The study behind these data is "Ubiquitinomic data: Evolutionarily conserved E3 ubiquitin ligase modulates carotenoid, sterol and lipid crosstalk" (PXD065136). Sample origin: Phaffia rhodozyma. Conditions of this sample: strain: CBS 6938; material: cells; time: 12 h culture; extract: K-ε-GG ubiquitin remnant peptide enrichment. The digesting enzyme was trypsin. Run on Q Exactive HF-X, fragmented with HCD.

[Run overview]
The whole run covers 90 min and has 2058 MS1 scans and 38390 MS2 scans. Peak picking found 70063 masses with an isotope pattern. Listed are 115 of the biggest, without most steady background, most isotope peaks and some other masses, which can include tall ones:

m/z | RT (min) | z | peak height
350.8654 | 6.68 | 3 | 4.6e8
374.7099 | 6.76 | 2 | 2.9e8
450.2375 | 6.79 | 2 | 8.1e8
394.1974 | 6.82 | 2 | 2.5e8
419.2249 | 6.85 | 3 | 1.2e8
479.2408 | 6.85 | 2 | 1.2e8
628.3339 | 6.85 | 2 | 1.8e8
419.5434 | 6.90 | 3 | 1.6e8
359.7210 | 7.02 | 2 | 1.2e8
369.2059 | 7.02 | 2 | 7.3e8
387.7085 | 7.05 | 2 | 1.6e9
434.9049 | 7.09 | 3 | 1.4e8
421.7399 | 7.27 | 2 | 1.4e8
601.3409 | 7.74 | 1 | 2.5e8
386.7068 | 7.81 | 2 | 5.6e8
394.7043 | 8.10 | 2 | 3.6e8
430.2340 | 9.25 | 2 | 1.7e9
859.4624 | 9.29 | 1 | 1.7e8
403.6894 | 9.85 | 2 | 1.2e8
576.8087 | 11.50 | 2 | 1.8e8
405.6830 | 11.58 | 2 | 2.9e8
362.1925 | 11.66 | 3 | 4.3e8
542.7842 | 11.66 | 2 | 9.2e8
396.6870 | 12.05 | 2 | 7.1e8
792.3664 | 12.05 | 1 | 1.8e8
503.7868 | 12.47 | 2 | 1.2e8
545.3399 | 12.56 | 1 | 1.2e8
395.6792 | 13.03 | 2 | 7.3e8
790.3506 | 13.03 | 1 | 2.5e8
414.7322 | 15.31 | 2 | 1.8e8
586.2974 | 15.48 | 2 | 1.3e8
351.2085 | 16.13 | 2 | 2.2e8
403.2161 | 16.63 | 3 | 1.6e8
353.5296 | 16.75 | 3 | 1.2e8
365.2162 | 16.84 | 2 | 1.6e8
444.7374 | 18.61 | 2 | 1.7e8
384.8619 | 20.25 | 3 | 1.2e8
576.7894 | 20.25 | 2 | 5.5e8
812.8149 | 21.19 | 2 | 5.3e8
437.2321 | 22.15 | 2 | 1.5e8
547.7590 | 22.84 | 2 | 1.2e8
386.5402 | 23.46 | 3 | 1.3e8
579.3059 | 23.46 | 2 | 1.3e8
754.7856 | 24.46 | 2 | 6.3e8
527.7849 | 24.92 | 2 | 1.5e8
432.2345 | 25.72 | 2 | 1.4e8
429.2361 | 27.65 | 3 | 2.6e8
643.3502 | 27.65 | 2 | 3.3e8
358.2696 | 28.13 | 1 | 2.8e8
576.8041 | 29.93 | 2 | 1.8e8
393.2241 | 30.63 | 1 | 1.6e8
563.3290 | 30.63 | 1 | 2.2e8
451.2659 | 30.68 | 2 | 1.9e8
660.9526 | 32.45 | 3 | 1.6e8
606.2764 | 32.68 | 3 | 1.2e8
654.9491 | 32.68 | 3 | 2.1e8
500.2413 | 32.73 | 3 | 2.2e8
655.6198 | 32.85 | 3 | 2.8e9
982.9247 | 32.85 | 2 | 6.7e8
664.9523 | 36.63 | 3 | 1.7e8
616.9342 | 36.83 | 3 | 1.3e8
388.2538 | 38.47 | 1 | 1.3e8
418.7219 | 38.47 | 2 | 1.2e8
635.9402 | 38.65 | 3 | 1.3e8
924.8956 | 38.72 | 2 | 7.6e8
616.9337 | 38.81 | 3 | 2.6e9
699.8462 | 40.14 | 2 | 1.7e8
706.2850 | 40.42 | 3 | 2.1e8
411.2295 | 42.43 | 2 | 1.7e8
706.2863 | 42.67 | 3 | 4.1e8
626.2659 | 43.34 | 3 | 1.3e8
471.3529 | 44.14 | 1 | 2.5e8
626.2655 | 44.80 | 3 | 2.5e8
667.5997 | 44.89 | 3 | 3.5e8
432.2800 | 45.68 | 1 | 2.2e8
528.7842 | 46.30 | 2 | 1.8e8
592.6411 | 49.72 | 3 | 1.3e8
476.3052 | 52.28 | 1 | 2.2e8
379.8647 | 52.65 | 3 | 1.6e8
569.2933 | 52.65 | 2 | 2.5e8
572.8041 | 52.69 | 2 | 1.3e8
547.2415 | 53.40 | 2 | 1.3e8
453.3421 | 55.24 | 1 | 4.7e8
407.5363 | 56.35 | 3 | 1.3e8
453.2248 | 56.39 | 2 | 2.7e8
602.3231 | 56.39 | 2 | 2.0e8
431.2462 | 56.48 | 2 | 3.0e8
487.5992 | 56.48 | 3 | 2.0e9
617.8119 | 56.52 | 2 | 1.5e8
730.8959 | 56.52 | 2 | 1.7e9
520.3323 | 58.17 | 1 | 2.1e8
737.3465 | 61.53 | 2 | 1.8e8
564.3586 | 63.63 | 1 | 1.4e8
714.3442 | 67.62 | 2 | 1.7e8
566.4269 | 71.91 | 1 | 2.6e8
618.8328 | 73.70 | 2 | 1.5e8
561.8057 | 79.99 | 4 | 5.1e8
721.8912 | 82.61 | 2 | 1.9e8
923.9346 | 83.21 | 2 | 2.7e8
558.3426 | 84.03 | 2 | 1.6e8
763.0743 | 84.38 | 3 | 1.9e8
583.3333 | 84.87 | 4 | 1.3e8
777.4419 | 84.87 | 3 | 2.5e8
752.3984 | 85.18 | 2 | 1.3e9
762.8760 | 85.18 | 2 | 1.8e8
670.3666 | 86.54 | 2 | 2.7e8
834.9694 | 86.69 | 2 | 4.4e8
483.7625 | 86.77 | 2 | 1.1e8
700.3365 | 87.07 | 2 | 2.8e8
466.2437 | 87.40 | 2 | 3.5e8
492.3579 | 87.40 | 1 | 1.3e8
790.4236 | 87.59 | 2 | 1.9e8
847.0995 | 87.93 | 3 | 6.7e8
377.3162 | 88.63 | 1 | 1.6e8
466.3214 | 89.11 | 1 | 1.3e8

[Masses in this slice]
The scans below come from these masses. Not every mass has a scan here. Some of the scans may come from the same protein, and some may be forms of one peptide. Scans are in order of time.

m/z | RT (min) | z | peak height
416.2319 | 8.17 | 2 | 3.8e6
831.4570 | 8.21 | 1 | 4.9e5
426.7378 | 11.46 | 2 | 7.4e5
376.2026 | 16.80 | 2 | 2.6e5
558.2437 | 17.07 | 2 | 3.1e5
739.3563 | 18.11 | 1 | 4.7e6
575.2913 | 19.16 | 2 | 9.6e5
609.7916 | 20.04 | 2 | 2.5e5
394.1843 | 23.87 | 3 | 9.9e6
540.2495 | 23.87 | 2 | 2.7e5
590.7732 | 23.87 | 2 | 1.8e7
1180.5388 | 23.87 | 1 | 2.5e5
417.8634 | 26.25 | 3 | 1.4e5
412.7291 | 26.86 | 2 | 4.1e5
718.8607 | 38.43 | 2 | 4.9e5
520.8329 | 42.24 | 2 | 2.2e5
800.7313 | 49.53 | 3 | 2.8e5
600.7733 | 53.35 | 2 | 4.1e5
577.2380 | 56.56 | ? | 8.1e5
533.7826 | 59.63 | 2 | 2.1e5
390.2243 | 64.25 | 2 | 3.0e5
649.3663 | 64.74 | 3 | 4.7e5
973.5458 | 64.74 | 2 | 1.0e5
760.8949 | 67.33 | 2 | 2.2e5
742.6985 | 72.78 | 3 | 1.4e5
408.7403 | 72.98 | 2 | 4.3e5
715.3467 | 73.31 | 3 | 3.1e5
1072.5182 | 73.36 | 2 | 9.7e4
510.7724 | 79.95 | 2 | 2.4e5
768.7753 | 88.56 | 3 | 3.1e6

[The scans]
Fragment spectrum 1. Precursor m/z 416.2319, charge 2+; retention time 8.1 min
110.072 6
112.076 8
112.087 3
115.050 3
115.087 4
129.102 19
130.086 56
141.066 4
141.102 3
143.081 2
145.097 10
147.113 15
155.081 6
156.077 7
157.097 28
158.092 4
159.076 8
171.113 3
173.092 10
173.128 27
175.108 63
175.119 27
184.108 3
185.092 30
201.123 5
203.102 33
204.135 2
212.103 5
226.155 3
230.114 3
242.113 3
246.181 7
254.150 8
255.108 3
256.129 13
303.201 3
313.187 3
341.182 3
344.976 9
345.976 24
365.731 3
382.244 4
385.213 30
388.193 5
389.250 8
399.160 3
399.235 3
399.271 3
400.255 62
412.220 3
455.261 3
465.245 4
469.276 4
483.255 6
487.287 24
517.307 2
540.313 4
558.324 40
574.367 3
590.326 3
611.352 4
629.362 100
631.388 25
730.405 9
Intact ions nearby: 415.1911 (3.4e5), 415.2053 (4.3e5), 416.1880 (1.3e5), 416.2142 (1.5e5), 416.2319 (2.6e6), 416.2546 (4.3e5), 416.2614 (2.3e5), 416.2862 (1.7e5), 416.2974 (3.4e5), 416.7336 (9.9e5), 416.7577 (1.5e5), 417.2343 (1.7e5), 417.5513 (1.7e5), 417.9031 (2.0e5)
Proposed peptides: {"TTAASPGVK": 0.99}
Peak labels: 629.36 y7+; 175.11 a2+; 400.26 y4+; 130.09 y1-NH3+; 558.32 y6+; 203.10 b2+; 185.09 b2-H2O+; 157.10 int GV; 487.29 y5+; 129.10 y1-H2O+; 147.11 y1+; 256.13 b3-H2O+; 173.09 int TA; 145.10 int TA-CO; 730.41 y8+; 159.08 int AS; 254.15 int PGV; 246.18 y2+; 155.08 int PG; 212.10 int AAS-H2O; 141.07 int AS-H2O; 540.31 y6-H2O+; 115.09 int AA-CO; 382.24 y4-H2O+; 611.35 y7-H2O+; 469.28 y5-H2O+; 230.11 int AAS; 303.20 y3+; 242.11 int SPG; 341.18 int SPGV; 143.08 int AA

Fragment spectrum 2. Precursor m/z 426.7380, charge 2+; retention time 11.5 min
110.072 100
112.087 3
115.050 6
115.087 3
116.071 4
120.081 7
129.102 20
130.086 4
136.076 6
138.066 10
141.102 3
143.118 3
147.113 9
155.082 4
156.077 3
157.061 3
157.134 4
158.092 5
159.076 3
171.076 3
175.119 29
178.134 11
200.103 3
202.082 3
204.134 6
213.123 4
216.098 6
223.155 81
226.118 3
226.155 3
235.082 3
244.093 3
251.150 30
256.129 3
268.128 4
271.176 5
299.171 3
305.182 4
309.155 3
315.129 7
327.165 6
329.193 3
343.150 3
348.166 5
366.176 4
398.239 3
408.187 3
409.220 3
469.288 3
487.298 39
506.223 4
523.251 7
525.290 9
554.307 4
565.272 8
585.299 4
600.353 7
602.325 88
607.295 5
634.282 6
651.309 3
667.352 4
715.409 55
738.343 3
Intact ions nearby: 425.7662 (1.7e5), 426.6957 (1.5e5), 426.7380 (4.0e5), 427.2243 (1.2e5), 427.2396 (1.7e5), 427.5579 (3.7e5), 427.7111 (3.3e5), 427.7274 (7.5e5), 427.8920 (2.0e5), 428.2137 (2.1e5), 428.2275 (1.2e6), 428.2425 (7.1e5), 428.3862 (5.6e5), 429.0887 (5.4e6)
Proposed peptides: {"HIDQAIR": 0.99}
Peak labels: 110.07 imm(H); 602.33 y5+; 223.16 a2+; 715.41 y6+; 487.30 y4+; 251.15 b2+; 175.12 y1+; 565.27 b5+; 315.13 int DQA; 216.10 int DQ-CO; 158.09 y1-NH3+; 271.18 y2-NH3+; 348.17 b3-H2O+; 366.18 b3+; 585.30 y5-NH3+; 200.10 int QA; 469.29 y4-H2O+; 244.09 int DQ; 112.09 imm(R-NH3)

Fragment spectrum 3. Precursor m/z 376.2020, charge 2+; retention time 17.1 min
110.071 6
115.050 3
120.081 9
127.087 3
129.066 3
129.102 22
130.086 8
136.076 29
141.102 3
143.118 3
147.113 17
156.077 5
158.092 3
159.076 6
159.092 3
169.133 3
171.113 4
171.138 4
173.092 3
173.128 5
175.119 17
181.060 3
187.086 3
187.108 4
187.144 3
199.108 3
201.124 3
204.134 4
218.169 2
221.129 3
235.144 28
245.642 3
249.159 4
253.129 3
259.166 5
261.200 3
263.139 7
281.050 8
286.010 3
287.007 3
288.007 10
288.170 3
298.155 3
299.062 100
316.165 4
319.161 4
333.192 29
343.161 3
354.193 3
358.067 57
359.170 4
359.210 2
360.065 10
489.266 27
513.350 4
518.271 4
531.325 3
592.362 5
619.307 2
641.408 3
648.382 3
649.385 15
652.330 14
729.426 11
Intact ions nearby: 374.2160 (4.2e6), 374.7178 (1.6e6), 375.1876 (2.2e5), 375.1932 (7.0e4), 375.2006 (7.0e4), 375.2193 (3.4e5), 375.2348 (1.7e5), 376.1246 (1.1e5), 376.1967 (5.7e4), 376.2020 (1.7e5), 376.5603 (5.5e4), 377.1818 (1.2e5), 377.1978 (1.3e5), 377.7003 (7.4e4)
Proposed peptides: {"VYIGGDK": 0.70}
Peak labels: 136.08 imm(Y); 235.14 a2+; 489.27 y5+; 129.10 y1-H2O+; 147.11 y1+; 652.33 y6+; 130.09 y1-NH3+; 263.14 b2+; 319.16 y3+; 343.16 int IGGD

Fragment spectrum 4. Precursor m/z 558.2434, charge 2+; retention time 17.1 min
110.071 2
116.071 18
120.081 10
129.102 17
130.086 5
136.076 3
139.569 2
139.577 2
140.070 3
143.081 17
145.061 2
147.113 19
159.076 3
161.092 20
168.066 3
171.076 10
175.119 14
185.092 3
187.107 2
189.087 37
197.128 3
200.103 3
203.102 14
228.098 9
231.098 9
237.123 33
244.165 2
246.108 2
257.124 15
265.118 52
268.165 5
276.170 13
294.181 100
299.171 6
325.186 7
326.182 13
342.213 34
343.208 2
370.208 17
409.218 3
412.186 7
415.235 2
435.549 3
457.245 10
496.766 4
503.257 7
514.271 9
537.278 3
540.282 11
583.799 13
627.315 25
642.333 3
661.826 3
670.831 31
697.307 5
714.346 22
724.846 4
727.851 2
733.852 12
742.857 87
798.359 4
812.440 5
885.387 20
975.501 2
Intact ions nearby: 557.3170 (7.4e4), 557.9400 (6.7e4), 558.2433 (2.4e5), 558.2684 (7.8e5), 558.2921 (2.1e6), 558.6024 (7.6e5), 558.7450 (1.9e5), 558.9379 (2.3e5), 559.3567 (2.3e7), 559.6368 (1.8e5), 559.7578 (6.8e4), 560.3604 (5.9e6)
Proposed peptides: {"TESTC[Carbamidomethyl]QSFR": 0.90}
Peak labels: 885.39 y7+; 203.10 a2+; 175.12 y1+; 120.08 imm(F); 231.10 b2+; 697.31 y5+; 798.36 y6+; 537.28 y4+; 409.22 y3+

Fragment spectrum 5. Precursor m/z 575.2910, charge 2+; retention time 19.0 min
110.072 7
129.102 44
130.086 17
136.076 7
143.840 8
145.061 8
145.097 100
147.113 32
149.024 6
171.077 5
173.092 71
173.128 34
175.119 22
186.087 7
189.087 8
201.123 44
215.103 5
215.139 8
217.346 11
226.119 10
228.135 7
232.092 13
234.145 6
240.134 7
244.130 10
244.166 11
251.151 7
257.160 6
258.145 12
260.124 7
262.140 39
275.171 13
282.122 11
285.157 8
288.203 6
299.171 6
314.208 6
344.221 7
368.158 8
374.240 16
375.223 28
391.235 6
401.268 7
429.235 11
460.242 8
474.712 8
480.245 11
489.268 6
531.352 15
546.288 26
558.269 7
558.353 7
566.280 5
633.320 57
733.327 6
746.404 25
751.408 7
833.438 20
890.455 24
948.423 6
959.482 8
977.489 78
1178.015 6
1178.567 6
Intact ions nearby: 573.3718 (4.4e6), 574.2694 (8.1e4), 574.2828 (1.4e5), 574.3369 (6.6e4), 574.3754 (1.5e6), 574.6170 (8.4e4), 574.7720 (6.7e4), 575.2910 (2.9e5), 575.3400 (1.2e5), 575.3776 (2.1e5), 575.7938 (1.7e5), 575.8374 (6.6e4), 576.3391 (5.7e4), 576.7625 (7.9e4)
Proposed peptides: {"TASGSLSGDVQK": 0.99}
Peak labels: 145.10 a2+; 977.49 y10+; 173.09 b2+; 633.32 y6+; 201.12 int SL; 129.10 y1-H2O+; 173.13 int SL-CO; 147.11 y1+; 546.29 y5+; 746.40 y7+; 890.46 y9+; 833.44 y8+; 130.09 y1-NH3+; 374.24 y3+; 275.17 y2+; 232.09 int SGS; 258.15 y2-NH3+; 480.25 y10-H2O++; 959.48 y10-H2O+; 145.06 int SG; 228.14 int VQ; 260.12 b3+; 489.27 y4+; 257.16 y2-H2O+; 215.10 int DV; 566.28 p-H2O++

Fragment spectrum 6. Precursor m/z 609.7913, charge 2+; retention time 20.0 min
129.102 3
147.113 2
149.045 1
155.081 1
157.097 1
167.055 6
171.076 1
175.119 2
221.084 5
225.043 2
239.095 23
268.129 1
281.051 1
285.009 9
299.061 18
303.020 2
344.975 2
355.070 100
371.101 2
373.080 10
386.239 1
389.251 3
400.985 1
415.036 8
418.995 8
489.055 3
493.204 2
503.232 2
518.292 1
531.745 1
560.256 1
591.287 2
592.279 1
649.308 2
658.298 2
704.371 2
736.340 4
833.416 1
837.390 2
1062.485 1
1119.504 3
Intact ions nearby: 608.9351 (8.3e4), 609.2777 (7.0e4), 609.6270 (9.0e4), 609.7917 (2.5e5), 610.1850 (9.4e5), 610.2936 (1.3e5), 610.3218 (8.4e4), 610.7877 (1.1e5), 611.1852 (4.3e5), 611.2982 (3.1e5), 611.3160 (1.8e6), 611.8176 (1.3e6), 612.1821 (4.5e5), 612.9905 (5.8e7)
Proposed peptides: {"VGGGDEWEK[GG]K": 0.90}
Peak labels: 1119.50 y9+; 129.10 a2+; 389.25 y2+; 704.37 y4+; 147.11 y1+; 503.23 y7++; 157.10 b2+; 560.26 y9++; 1062.49 y8+; 518.29 y3+; 833.42 y5+; 531.75 y8++

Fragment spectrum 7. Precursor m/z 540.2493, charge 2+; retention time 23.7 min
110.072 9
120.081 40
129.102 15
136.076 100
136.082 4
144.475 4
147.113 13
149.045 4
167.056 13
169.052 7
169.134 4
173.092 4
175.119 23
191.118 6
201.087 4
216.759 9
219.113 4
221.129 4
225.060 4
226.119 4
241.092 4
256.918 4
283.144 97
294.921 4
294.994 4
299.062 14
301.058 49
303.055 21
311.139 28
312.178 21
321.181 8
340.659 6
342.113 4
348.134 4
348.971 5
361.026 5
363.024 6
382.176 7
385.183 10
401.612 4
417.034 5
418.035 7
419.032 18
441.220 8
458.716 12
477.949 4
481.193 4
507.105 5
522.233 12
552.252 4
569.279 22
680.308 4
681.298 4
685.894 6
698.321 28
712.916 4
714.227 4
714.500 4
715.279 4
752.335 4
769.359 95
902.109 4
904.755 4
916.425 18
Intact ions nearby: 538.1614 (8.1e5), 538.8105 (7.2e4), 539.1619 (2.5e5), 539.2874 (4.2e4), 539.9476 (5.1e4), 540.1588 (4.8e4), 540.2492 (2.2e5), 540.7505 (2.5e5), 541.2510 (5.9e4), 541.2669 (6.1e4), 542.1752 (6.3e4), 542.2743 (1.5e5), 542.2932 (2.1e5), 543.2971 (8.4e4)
Proposed peptides: {"YFAEQEHR": 0.99}
Peak labels: 136.08 imm(Y); 283.14 a2+; 769.36 y6+; 120.08 imm(F); 698.32 y5+; 311.14 b2+; 175.12 y1+; 569.28 y4+; 312.18 y2+; 916.43 y7+; 458.72 y7++; 385.18 y6++; 110.07 imm(H); 441.22 y3+; 382.18 b3+; 340.66 y5-H2O++; 191.12 int FA-CO; 752.34 y6-NH3+; 680.31 y5-H2O+; 552.25 y4-NH3+; 219.11 int FA; 173.09 int AE-CO; 201.09 int AE; 681.30 y5-NH3+

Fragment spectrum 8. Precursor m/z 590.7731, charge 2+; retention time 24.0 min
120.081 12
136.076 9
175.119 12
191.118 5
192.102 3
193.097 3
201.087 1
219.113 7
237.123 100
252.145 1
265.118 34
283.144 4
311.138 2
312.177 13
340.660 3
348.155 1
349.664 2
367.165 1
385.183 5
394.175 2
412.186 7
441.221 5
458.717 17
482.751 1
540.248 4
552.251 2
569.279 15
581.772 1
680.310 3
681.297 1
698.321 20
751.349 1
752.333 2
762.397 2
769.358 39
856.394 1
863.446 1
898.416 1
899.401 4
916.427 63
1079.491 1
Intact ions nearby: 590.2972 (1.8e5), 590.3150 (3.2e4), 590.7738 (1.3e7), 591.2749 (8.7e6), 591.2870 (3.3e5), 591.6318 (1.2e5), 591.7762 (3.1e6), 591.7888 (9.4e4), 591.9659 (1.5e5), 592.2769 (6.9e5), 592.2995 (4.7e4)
Relative to scan 7, this peptide measures about 101.05 Da heavier. The two peak together, so the shorter may have broken off the longer in the ion source. Recurring here: scan 7's y2+, y3+, y4+, y5+, y6+, y6++, y7+ and y7++. Shifted by that mass: scan 7's b2+ to 412.19 (b3+ here).
Proposed peptides: {"TYFAEQEHR": 0.99}
Peak labels: 237.12 a2+; 916.43 y7+; 769.36 y6+; 265.12 b2+; 698.32 y5+; 458.72 y7++; 569.28 y4+; 312.18 y2+; 120.08 imm(F); 175.12 y1+; 136.08 imm(Y); 219.11 int FA; 412.19 b3+; 385.18 y6++; 441.22 y3+; 191.12 int FA-CO; 283.14 int YF-CO; 899.40 y7-NH3+; 540.25 y8++; 340.66 y5-H2O++; 680.31 y5-H2O+; 311.14 int YF; 349.66 y5++; 552.25 y4-NH3+; 752.33 y6-NH3+; 394.18 b3-H2O+; 1079.49 y8+; 348.16 int FAE; 898.42 y7-H2O+; 681.30 y5-NH3+; 201.09 int AE; 751.35 y6-H2O+; 581.77 p-H2O++

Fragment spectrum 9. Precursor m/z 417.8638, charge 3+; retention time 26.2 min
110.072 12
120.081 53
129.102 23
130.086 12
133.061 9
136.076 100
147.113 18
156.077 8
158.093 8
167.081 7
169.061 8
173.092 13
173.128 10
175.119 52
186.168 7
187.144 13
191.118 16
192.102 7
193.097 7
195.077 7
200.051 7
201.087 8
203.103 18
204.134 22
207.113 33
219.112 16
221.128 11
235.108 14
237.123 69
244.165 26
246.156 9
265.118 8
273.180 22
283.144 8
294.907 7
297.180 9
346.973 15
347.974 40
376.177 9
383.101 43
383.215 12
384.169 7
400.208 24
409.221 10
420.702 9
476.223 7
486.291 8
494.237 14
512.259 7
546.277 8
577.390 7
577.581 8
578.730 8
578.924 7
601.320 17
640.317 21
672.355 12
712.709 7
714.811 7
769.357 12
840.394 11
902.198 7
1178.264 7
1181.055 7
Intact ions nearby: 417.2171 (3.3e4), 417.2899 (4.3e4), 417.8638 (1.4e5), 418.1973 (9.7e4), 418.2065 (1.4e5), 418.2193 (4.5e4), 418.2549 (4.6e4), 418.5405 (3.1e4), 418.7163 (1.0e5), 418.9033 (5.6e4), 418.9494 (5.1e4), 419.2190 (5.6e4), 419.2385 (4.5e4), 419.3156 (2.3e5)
Relative to scan 8, this peptide measures about 71.04 Da heavier. The peaks in common include scan 8's b2+. Shifted by that mass: scan 8's y1+ to 246.16 (y2+ here), y2+ to 383.22 (y3+ here), y3+ to 512.26 (y4+ here), y4+ to 640.32 (y5+ here), y5+ to 769.36 (y6+ here).
Proposed peptides: {"TYFAEQEHRA": 0.98}
Peak labels: 136.08 imm(Y); 237.12 a2+; 120.08 imm(F); 640.32 y5+; 494.24 y8++; 769.36 y6+; 383.22 y3+; 110.07 imm(H); 840.39 y7+; 420.70 y7++; 246.16 y2+; 376.18 y6-H2O++; 265.12 b2+; 512.26 y4+

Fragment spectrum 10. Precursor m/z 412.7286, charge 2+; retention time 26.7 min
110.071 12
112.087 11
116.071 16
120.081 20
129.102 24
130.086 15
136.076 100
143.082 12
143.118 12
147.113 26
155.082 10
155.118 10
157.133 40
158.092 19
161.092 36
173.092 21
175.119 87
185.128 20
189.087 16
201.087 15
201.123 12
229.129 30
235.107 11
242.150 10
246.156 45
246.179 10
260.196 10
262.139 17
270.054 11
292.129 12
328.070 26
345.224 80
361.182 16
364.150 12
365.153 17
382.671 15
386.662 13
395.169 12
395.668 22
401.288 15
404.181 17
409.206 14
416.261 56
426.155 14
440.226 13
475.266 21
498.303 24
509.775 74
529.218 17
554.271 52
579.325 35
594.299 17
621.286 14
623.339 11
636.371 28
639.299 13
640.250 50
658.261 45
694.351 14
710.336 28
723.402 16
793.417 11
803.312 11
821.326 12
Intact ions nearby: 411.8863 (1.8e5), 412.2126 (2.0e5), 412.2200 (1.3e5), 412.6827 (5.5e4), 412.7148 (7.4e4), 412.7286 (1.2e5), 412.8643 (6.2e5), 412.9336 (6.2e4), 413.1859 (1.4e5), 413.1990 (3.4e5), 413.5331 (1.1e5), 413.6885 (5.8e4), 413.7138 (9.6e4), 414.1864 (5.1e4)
Proposed peptides: {"TSSGFVVK": 0.90}
Peak labels: 161.09 a2+; 636.37 y6+; 147.11 y1+; 129.10 y1-H2O+; 120.08 imm(F); 723.40 y7+; 189.09 b2+; 130.09 y1-NH3+; 246.18 y2+

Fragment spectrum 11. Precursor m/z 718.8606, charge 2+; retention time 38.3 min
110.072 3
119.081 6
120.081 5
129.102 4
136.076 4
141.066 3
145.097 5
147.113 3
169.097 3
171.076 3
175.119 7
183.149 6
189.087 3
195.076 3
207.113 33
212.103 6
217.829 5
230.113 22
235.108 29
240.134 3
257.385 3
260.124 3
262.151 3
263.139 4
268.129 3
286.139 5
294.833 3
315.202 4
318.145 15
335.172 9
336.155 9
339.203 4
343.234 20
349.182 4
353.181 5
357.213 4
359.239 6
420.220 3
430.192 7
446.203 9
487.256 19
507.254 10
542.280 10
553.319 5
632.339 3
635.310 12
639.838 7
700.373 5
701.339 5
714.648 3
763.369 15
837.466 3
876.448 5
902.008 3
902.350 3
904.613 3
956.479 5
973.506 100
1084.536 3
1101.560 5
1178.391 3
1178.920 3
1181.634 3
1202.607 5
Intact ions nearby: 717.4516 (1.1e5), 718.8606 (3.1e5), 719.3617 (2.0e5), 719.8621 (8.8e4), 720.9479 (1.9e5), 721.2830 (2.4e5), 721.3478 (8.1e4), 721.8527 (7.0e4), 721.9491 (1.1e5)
Proposed peptides: {"SFTQPIQQSASSR": 0.99}
Peak labels: 973.51 y9+; 207.11 a2+; 235.11 b2+; 230.11 int TQ; 487.26 y9++; 318.15 b3-H2O+; 763.37 y7+; 635.31 y6+; 507.25 y5+; 542.28 y10-H2O++; 336.16 b3+; 446.20 b4-H2O+; 175.12 y1+; 212.10 int TQ-H2O; 1202.61 y11+; 120.08 imm(F); 1101.56 y10+; 956.48 y9-NH3+; 876.45 y8+; 339.20 int QPI; 349.18 y3+; 420.22 y4+; 1084.54 y10-NH3+; 262.15 y2+

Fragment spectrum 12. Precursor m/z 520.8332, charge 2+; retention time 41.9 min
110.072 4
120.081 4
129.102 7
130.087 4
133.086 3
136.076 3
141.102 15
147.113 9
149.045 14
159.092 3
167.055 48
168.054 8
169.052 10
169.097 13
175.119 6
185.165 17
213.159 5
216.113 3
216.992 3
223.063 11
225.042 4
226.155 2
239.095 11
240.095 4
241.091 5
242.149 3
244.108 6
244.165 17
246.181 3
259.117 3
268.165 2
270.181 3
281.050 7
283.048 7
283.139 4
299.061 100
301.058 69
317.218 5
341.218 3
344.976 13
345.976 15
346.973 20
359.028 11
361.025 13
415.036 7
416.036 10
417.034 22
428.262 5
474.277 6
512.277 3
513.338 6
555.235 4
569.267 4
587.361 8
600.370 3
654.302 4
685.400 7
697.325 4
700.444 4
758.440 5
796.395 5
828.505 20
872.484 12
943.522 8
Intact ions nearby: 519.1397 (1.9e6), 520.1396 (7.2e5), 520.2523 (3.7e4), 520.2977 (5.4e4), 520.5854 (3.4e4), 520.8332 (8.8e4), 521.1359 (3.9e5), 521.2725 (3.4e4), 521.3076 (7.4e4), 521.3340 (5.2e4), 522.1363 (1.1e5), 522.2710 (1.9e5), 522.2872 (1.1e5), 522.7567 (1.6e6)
Proposed peptides: {"VIGALLGK[GG]R": 0.90}
Peak labels: 828.51 y7+; 185.17 a2+; 587.36 y4+; 474.28 y3+; 175.12 y1+; 213.16 b2+; 700.44 y5+; 270.18 b3+; 341.22 b4+

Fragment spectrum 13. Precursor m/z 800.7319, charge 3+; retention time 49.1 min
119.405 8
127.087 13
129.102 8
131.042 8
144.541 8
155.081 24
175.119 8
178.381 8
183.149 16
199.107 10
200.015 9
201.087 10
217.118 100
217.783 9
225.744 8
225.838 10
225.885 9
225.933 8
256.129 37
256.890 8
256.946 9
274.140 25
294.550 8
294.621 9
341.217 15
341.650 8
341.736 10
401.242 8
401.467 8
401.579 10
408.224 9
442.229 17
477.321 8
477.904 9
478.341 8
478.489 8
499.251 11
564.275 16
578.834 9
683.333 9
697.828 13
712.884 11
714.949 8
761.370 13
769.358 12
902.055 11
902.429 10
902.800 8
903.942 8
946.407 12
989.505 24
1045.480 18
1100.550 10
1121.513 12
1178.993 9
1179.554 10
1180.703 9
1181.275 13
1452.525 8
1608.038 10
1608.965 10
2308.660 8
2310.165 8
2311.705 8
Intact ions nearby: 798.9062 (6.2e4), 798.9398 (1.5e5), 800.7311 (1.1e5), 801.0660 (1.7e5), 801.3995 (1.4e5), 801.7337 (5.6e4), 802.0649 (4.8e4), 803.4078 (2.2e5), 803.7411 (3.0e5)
Proposed peptides: unassigned

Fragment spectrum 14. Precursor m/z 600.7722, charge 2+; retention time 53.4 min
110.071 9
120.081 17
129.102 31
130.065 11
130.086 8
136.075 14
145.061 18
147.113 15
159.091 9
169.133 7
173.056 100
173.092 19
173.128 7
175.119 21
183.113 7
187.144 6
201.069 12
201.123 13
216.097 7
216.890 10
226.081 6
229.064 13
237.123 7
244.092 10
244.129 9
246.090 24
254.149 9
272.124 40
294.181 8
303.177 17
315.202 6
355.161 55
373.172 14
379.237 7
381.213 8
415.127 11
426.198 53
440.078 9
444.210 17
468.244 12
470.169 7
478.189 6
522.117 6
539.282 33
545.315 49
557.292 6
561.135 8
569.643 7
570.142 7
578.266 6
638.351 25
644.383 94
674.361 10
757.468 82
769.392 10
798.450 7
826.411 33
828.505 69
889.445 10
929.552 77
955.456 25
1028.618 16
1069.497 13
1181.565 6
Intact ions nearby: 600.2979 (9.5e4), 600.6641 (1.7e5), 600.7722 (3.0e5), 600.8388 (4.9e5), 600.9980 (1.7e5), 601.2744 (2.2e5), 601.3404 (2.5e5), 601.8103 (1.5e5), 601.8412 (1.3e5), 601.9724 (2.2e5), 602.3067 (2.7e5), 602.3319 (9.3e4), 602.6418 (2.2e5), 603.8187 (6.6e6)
Proposed peptides: {"MNEGMVASSFK": 0.99}
Peak labels: 539.28 y5+; 826.41 y8+; 129.10 y1-H2O+; 955.46 y9+; 638.35 y6+; 246.09 b2+; 120.08 imm(F); 147.11 y1+; 1069.50 y10+; 229.06 b2-NH3+; 468.24 y4+; 415.13 b4-NH3+; 769.39 y7+; 381.21 y3+; 130.09 y1-NH3+; 294.18 y2+

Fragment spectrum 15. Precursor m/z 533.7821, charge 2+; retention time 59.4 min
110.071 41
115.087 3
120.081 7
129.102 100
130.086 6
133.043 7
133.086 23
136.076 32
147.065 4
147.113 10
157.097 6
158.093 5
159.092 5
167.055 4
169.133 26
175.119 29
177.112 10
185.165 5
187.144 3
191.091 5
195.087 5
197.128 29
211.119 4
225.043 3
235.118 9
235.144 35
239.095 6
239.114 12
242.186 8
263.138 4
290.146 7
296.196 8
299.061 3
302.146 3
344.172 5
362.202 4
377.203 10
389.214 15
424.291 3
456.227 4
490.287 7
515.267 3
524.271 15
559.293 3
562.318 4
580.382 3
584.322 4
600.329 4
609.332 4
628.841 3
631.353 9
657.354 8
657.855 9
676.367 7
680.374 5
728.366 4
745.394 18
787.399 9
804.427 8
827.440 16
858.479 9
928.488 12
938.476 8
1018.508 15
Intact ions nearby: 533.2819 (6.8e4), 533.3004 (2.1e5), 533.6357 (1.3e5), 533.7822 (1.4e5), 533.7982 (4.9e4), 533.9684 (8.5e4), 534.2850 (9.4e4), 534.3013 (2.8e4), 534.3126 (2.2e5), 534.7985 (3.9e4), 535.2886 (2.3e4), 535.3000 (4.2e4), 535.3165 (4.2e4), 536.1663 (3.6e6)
Proposed peptides: {"YVQWITEK": 0.99}
Peak labels: 129.10 y1-H2O+; 235.14 a2+; 136.08 imm(Y); 377.20 y3+; 147.11 y1+; 787.40 y6-NH3+; 804.43 y6+; 490.29 y4+; 676.37 y5+; 130.09 y1-NH3+; 159.09 imm(W); 263.14 b2+

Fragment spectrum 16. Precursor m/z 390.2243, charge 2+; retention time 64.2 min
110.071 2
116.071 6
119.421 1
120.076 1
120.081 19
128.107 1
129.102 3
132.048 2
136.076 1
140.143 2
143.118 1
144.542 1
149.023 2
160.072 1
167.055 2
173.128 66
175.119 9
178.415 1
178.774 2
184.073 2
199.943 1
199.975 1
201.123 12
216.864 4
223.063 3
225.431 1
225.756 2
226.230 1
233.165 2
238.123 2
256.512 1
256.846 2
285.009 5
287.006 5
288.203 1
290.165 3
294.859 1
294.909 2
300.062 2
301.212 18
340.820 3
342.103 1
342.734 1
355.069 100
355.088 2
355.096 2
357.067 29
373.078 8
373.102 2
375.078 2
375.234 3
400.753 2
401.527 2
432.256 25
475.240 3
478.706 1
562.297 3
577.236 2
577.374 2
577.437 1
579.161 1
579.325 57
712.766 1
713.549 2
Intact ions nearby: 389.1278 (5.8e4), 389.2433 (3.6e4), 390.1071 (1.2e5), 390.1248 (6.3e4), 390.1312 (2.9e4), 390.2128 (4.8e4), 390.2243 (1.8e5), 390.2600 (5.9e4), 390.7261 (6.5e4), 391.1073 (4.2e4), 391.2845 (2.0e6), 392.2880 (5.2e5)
Proposed peptides: {"SLFGSLR": 0.90}
Peak labels: 173.13 a2+; 579.33 y5+; 432.26 y4+; 120.08 imm(F); 201.12 b2+; 175.12 y1+; 562.30 y5-NH3+; 375.23 y3+; 290.17 y5++; 288.20 y2+

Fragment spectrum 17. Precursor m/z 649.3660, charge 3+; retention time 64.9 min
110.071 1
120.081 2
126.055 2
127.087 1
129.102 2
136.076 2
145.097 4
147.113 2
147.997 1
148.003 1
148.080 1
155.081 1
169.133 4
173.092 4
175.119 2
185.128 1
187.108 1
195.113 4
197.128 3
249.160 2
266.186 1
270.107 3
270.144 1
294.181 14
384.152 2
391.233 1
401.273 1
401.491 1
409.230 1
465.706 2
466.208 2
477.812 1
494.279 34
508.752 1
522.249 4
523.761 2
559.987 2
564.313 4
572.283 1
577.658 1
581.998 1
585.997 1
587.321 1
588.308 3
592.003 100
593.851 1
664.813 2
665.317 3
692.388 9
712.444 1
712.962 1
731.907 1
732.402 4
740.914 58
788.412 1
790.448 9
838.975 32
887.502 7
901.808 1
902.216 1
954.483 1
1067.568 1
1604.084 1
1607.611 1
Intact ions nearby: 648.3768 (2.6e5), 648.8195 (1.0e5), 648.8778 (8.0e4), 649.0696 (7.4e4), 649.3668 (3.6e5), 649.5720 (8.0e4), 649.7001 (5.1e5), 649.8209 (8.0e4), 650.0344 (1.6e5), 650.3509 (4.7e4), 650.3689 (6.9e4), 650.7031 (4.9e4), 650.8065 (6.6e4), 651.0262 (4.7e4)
Proposed peptides: {"TAPPVPPLLSTQRPTSAGR": 0.90}
Peak labels: 592.00 y17+++; 740.91 y14++; 838.98 y16++; 294.18 int PPV; 790.45 y15++; 692.39 y13++; 887.50 y17++; 173.09 b2+; 145.10 a2+; 732.40 y14-NH3++; 588.31 y6+; 175.12 y1+; 731.91 y14-H2O++; 270.14 b3+; 155.08 b2-H2O+; 391.23 int PPVP; 587.32 y11++

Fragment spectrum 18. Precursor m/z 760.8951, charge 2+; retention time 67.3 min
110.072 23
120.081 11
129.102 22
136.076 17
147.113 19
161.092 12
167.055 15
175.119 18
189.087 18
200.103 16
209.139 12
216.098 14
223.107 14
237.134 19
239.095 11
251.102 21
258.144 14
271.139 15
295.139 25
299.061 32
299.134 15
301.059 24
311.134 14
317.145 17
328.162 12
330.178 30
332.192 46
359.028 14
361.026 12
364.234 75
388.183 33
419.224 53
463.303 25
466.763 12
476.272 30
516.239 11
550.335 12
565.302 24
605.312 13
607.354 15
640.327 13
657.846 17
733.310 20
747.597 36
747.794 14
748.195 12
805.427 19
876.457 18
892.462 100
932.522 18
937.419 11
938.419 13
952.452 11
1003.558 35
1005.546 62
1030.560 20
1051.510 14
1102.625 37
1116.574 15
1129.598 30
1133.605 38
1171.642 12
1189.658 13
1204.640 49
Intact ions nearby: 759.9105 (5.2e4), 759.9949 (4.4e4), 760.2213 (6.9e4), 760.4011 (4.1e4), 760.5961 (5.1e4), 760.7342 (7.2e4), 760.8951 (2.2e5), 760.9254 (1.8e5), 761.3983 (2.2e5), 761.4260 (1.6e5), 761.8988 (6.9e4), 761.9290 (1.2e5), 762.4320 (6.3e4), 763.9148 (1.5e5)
Proposed peptides: {"TSQAQISSLESLEK": 0.99}
Peak labels: 892.46 y8+; 1005.55 y9+; 1204.64 y11+; 1133.61 y10+; 388.18 b4+; 476.27 y4+; 129.10 y1-H2O+; 805.43 y7+; 147.11 y1+; 189.09 b2+; 657.85 y12-H2O++; 317.15 b3+; 299.13 b3-H2O+; 1116.57 y10-NH3+; 258.14 y2-H2O+; 605.31 y5+; 161.09 a2+; 328.16 int QAQ; 516.24 b5+

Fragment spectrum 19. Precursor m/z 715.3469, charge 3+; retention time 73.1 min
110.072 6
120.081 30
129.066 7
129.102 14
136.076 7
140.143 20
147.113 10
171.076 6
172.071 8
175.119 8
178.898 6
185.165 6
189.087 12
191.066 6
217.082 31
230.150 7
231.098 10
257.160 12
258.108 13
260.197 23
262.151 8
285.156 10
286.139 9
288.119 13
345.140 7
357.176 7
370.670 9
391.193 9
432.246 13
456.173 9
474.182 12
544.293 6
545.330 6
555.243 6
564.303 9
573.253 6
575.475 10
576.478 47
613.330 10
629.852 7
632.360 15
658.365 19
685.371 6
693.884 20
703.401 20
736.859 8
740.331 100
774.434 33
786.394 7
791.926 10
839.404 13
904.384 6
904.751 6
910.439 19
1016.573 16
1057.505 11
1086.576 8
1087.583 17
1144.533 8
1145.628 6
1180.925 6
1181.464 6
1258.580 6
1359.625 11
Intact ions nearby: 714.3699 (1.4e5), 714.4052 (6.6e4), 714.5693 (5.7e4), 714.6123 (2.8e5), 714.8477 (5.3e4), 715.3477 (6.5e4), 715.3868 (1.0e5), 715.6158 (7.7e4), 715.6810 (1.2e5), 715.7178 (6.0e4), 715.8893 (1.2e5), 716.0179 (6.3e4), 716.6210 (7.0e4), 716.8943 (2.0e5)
Proposed peptides: {"TDAGEVVITNSFAVPHDESR": 0.99}
Peak labels: 740.33 y6+; 217.08 b2+; 120.08 imm(F); 910.44 y8+; 288.12 b3+; 839.40 y7+; 258.11 int AGE; 474.18 b5+; 189.09 a2+; 1359.63 y12+; 1057.51 y9+; 286.14 int GEV; 456.17 b5-H2O+; 370.67 y6++; 391.19 y3+; 262.15 y2+; 175.12 y1+; 736.86 y13++; 1144.53 y10+; 129.07 int AG; 345.14 b4+; 786.39 y14++; 357.18 int AGEV; 573.25 b6+; 110.07 imm(H); 555.24 b6-H2O+; 1258.58 y11+

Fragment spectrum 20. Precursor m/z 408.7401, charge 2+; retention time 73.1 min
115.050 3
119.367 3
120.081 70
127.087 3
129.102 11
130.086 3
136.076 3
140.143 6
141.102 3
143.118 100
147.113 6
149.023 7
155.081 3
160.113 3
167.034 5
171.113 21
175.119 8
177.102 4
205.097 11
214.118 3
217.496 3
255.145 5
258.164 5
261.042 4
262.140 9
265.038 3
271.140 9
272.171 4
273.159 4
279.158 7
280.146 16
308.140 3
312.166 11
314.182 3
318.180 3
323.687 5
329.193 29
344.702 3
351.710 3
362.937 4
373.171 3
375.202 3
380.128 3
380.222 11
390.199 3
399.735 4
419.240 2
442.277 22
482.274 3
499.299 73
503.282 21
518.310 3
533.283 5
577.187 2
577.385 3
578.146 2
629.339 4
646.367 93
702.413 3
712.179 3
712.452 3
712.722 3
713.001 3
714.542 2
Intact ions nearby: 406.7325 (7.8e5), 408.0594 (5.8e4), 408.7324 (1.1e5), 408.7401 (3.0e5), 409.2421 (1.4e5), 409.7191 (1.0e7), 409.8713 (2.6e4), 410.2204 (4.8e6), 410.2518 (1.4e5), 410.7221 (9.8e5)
Proposed peptides: {"GIFGLGPR": 0.99}
Peak labels: 143.12 a2+; 646.37 y6+; 499.30 y5+; 120.08 imm(F); 329.19 y3+; 442.28 y4+; 171.11 b2+; 312.17 y3-NH3+; 205.10 int FG; 175.12 y1+; 323.69 y6++; 255.15 y2-NH3+; 177.10 int FG-CO; 272.17 y2+; 629.34 y6-NH3+; 399.74 p-H2O++; 375.20 b4+; 318.18 b3+; 155.08 int GP; 482.27 y5-NH3+; 127.09 int GP-CO

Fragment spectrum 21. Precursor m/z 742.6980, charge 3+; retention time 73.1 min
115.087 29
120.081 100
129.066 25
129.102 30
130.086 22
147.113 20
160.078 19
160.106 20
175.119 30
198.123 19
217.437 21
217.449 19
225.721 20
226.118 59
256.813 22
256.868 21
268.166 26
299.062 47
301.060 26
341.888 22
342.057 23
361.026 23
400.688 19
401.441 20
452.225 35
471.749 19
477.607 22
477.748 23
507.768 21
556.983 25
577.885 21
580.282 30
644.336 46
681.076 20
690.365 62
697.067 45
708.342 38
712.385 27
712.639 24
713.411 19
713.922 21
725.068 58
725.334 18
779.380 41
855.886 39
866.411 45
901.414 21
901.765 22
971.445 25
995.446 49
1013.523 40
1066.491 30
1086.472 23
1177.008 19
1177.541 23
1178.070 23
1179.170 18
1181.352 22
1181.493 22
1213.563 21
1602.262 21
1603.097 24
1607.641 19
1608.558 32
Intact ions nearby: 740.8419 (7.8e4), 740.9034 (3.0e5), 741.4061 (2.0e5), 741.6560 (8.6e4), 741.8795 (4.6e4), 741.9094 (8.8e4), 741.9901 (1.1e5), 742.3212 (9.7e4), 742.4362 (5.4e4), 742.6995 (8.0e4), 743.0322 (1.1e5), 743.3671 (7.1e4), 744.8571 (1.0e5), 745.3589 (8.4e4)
Proposed peptides: {"STK[GG]ETPALAFAESAQQYNR": 0.99}
Peak labels: 120.08 imm(F); 995.45 y8+; 866.41 y7+; 779.38 y6+; 1013.52 b9+; 708.34 y5+; 452.23 y3+; 580.28 y4+; 1066.49 y9+; 175.12 y1+; 1213.56 y10+; 471.75 b8++

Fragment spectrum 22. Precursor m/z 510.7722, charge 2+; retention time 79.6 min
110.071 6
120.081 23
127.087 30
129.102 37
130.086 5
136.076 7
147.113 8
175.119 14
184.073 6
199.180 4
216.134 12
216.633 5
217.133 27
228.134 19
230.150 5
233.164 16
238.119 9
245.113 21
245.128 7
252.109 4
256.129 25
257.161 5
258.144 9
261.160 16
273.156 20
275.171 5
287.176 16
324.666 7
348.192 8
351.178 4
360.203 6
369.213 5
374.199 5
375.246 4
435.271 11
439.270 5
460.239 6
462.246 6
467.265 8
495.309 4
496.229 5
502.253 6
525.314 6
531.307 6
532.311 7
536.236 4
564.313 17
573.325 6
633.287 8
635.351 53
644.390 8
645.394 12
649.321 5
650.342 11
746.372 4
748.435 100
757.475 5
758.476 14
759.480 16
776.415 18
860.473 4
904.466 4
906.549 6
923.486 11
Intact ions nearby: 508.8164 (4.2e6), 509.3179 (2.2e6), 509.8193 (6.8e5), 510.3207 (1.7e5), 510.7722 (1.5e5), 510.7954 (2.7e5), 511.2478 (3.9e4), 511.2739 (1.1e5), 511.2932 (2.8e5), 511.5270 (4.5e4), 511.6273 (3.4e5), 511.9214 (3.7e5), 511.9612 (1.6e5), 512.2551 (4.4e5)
Proposed peptides: {"GGLEELFQK": 0.50}
Peak labels: 129.10 y1-H2O+; 120.08 imm(F); 228.13 b3+; 258.14 y2-NH3+; 147.11 y1+; 502.25 p-NH3++; 130.09 y1-NH3+; 257.16 y2-H2O+; 275.17 y2+; 746.37 b7+

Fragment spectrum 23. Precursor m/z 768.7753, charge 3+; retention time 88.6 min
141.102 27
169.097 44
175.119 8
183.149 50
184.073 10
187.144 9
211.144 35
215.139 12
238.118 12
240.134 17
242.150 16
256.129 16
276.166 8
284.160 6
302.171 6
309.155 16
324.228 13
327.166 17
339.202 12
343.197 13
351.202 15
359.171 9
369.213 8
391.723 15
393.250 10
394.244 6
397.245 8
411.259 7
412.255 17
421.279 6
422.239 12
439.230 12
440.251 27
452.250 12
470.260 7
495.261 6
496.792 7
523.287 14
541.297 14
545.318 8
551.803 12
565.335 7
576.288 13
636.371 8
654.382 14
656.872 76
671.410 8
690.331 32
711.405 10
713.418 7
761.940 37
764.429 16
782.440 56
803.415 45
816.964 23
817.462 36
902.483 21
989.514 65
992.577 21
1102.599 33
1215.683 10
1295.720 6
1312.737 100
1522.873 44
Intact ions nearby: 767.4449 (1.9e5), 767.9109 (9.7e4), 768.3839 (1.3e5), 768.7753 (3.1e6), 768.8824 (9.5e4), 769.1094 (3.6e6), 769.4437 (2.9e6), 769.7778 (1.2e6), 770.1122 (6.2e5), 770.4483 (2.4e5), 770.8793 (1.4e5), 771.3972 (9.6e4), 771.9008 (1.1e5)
Proposed peptides: {"APASLTLQPLPLLSVLNHYTR": 0.95}
Peak labels: 1312.74 y11+; 656.87 y11++; 989.51 y8+; 782.44 b8+; 183.15 int PL-CO; 803.42 y6+; 169.10 b2+; 1522.87 y13+; 761.94 y13++; 817.46 y14-NH3++; 211.14 int PL; 1102.60 y9+; 690.33 y5+; 141.10 a2+; 440.25 b5+; 816.96 y14-H2O++; 992.58 b10+; 902.48 y7+; 240.13 b3+; 327.17 b4+; 412.26 a5+; 309.16 b4-H2O+; 256.13 int PAS; 242.15 int LQ; 764.43 b8-H2O+; 541.30 b6+; 523.29 b6-H2O+; 654.38 b7+; 576.29 y4+; 324.23 int LPL; 343.20 int TLQ; 422.24 b5-H2O+; 551.80 y9++; 215.14 int LT; 238.12 int PAS-H2O; 439.23 y3+; 339.20 int LQP; 1215.68 y10+; 187.14 int LT-CO; 369.21 int PASL; 636.37 b7-H2O+; 175.12 y1+; 276.17 y2+; 470.26 int PASLT; 411.26 int PLLS; 713.42 y12++; 302.17 int SLT; 421.28 int PLPL; 495.26 y8++; 1295.72 y11-NH3+; 284.16 int SLT-H2O

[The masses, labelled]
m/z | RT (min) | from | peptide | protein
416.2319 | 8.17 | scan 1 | TTAASPGVK | Dolichyl-diphosphooligosaccharide--protein glycosyltransferase subunit STT3 (A0A0F7SM59)
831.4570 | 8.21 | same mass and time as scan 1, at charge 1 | TTAASPGVK | Dolichyl-diphosphooligosaccharide--protein glycosyltransferase subunit STT3 (A0A0F7SM59)
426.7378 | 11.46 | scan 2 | HIDQAIR | Small ribosomal subunit protein mS41 (A0A0F7SSV7)
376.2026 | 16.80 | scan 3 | VYIGGDK (uncertain) | H/ACA ribonucleoprotein complex subunit (A0A0F7SGW1), if the peptide is right
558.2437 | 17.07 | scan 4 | TESTC[Carbamidomethyl]QSFR | Nonmuscle myosin heavy chain b (A0A0F7SKE8)
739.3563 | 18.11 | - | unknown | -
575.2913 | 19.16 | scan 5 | TASGSLSGDVQK | Uncharacterized protein (A0A0F7SR99)
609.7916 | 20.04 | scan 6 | VGGGDEWEK[GG]K | Mov34-domain-containing protein (A0A0F7SNV5)
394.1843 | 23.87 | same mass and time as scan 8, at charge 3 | TYFAEQEHR | Mov34-domain-containing protein (A0A0F7SNV5)
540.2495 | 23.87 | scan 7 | YFAEQEHR | Mov34-domain-containing protein (A0A0F7SNV5)
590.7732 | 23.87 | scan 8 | TYFAEQEHR | Mov34-domain-containing protein (A0A0F7SNV5)
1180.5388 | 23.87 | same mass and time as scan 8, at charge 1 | TYFAEQEHR | Mov34-domain-containing protein (A0A0F7SNV5)
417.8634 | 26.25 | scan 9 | TYFAEQEHRA | Mov34-domain-containing protein (A0A0F7SNV5)
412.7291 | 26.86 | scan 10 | TSSGFVVK | Nonmuscle myosin heavy chain b (A0A0F7SKE8)
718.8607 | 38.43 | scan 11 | SFTQPIQQSASSR | Lysophosphatidic acid acyltransferase endophilin/SH3GL, involved in synaptic vesicle formation (A0A0F7SV19)
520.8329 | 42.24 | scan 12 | VIGALLGK[GG]R | Mov34-domain-containing protein (A0A0F7SNV5)
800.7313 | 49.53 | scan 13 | unknown | -
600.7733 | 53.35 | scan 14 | MNEGMVASSFK | H/ACA ribonucleoprotein complex subunit (A0A0F7SGW1)
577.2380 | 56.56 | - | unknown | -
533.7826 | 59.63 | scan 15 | YVQWITEK | Small ribosomal subunit protein mS41 (A0A0F7SSV7)
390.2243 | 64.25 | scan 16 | SLFGSLR | Lysophosphatidic acid acyltransferase endophilin/SH3GL, involved in synaptic vesicle formation (A0A0F7SV19)
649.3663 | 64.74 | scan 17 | TAPPVPPLLSTQRPTSAGR | Lysophosphatidic acid acyltransferase endophilin/SH3GL, involved in synaptic vesicle formation (A0A0F7SV19)
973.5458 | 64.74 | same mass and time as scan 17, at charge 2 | TAPPVPPLLSTQRPTSAGR | Lysophosphatidic acid acyltransferase endophilin/SH3GL, involved in synaptic vesicle formation (A0A0F7SV19)
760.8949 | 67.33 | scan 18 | TSQAQISSLESLEK | Nonmuscle myosin heavy chain b (A0A0F7SKE8)
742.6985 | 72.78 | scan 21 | STK[GG]ETPALAFAESAQQYNR | Golgi proteins involved in ER retention (RER) (A0A0F7SPA9)
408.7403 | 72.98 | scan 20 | GIFGLGPR | Dolichyl-diphosphooligosaccharide--protein glycosyltransferase subunit STT3 (A0A0F7SM59)
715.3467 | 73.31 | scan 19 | TDAGEVVITNSFAVPHDESR | Mov34-domain-containing protein (A0A0F7SNV5)
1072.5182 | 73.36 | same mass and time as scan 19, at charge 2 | TDAGEVVITNSFAVPHDESR | Mov34-domain-containing protein (A0A0F7SNV5)
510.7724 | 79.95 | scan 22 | GGLEELFQK (only a guess) | Uncharacterized protein (A0A0F7SR99), if the peptide is right
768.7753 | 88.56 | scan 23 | APASLTLQPLPLLSVLNHYTR | Mov34-domain-containing protein (A0A0F7SNV5)

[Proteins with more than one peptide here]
- Scans 1 and 20: 2 peptides of Dolichyl-diphosphooligosaccharide--protein glycosyltransferase subunit STT3 (A0A0F7SM59, Phaffia rhodozyma). These scans cover residues 493-500 and 757-765 of its 773 residues.
- Scans 2 and 15: 2 peptides of Small ribosomal subunit protein mS41 (A0A0F7SSV7, Phaffia rhodozyma). These scans cover residues 40-46 and 116-123 of its 184 residues.
- Scans 4, 10 and 18: 3 peptides of Nonmuscle myosin heavy chain b (A0A0F7SKE8, Phaffia rhodozyma). These scans cover residues 396-409, 1159-1167 and 1474-1481 of its 1481 residues.
- Scans 6, 7, 8, 9, 12, 19 and 23: 7 peptides of Mov34-domain-containing protein (A0A0F7SNV5, Phaffia rhodozyma). These scans cover residues 11-31, 40-78 and 233-242 of its 275 residues.
- Scans 11, 16 and 17: 3 peptides of Lysophosphatidic acid acyltransferase endophilin/SH3GL, involved in synaptic vesicle formation (A0A0F7SV19, Phaffia rhodozyma). These scans cover residues 330-336 and 476-507 of its 685 residues.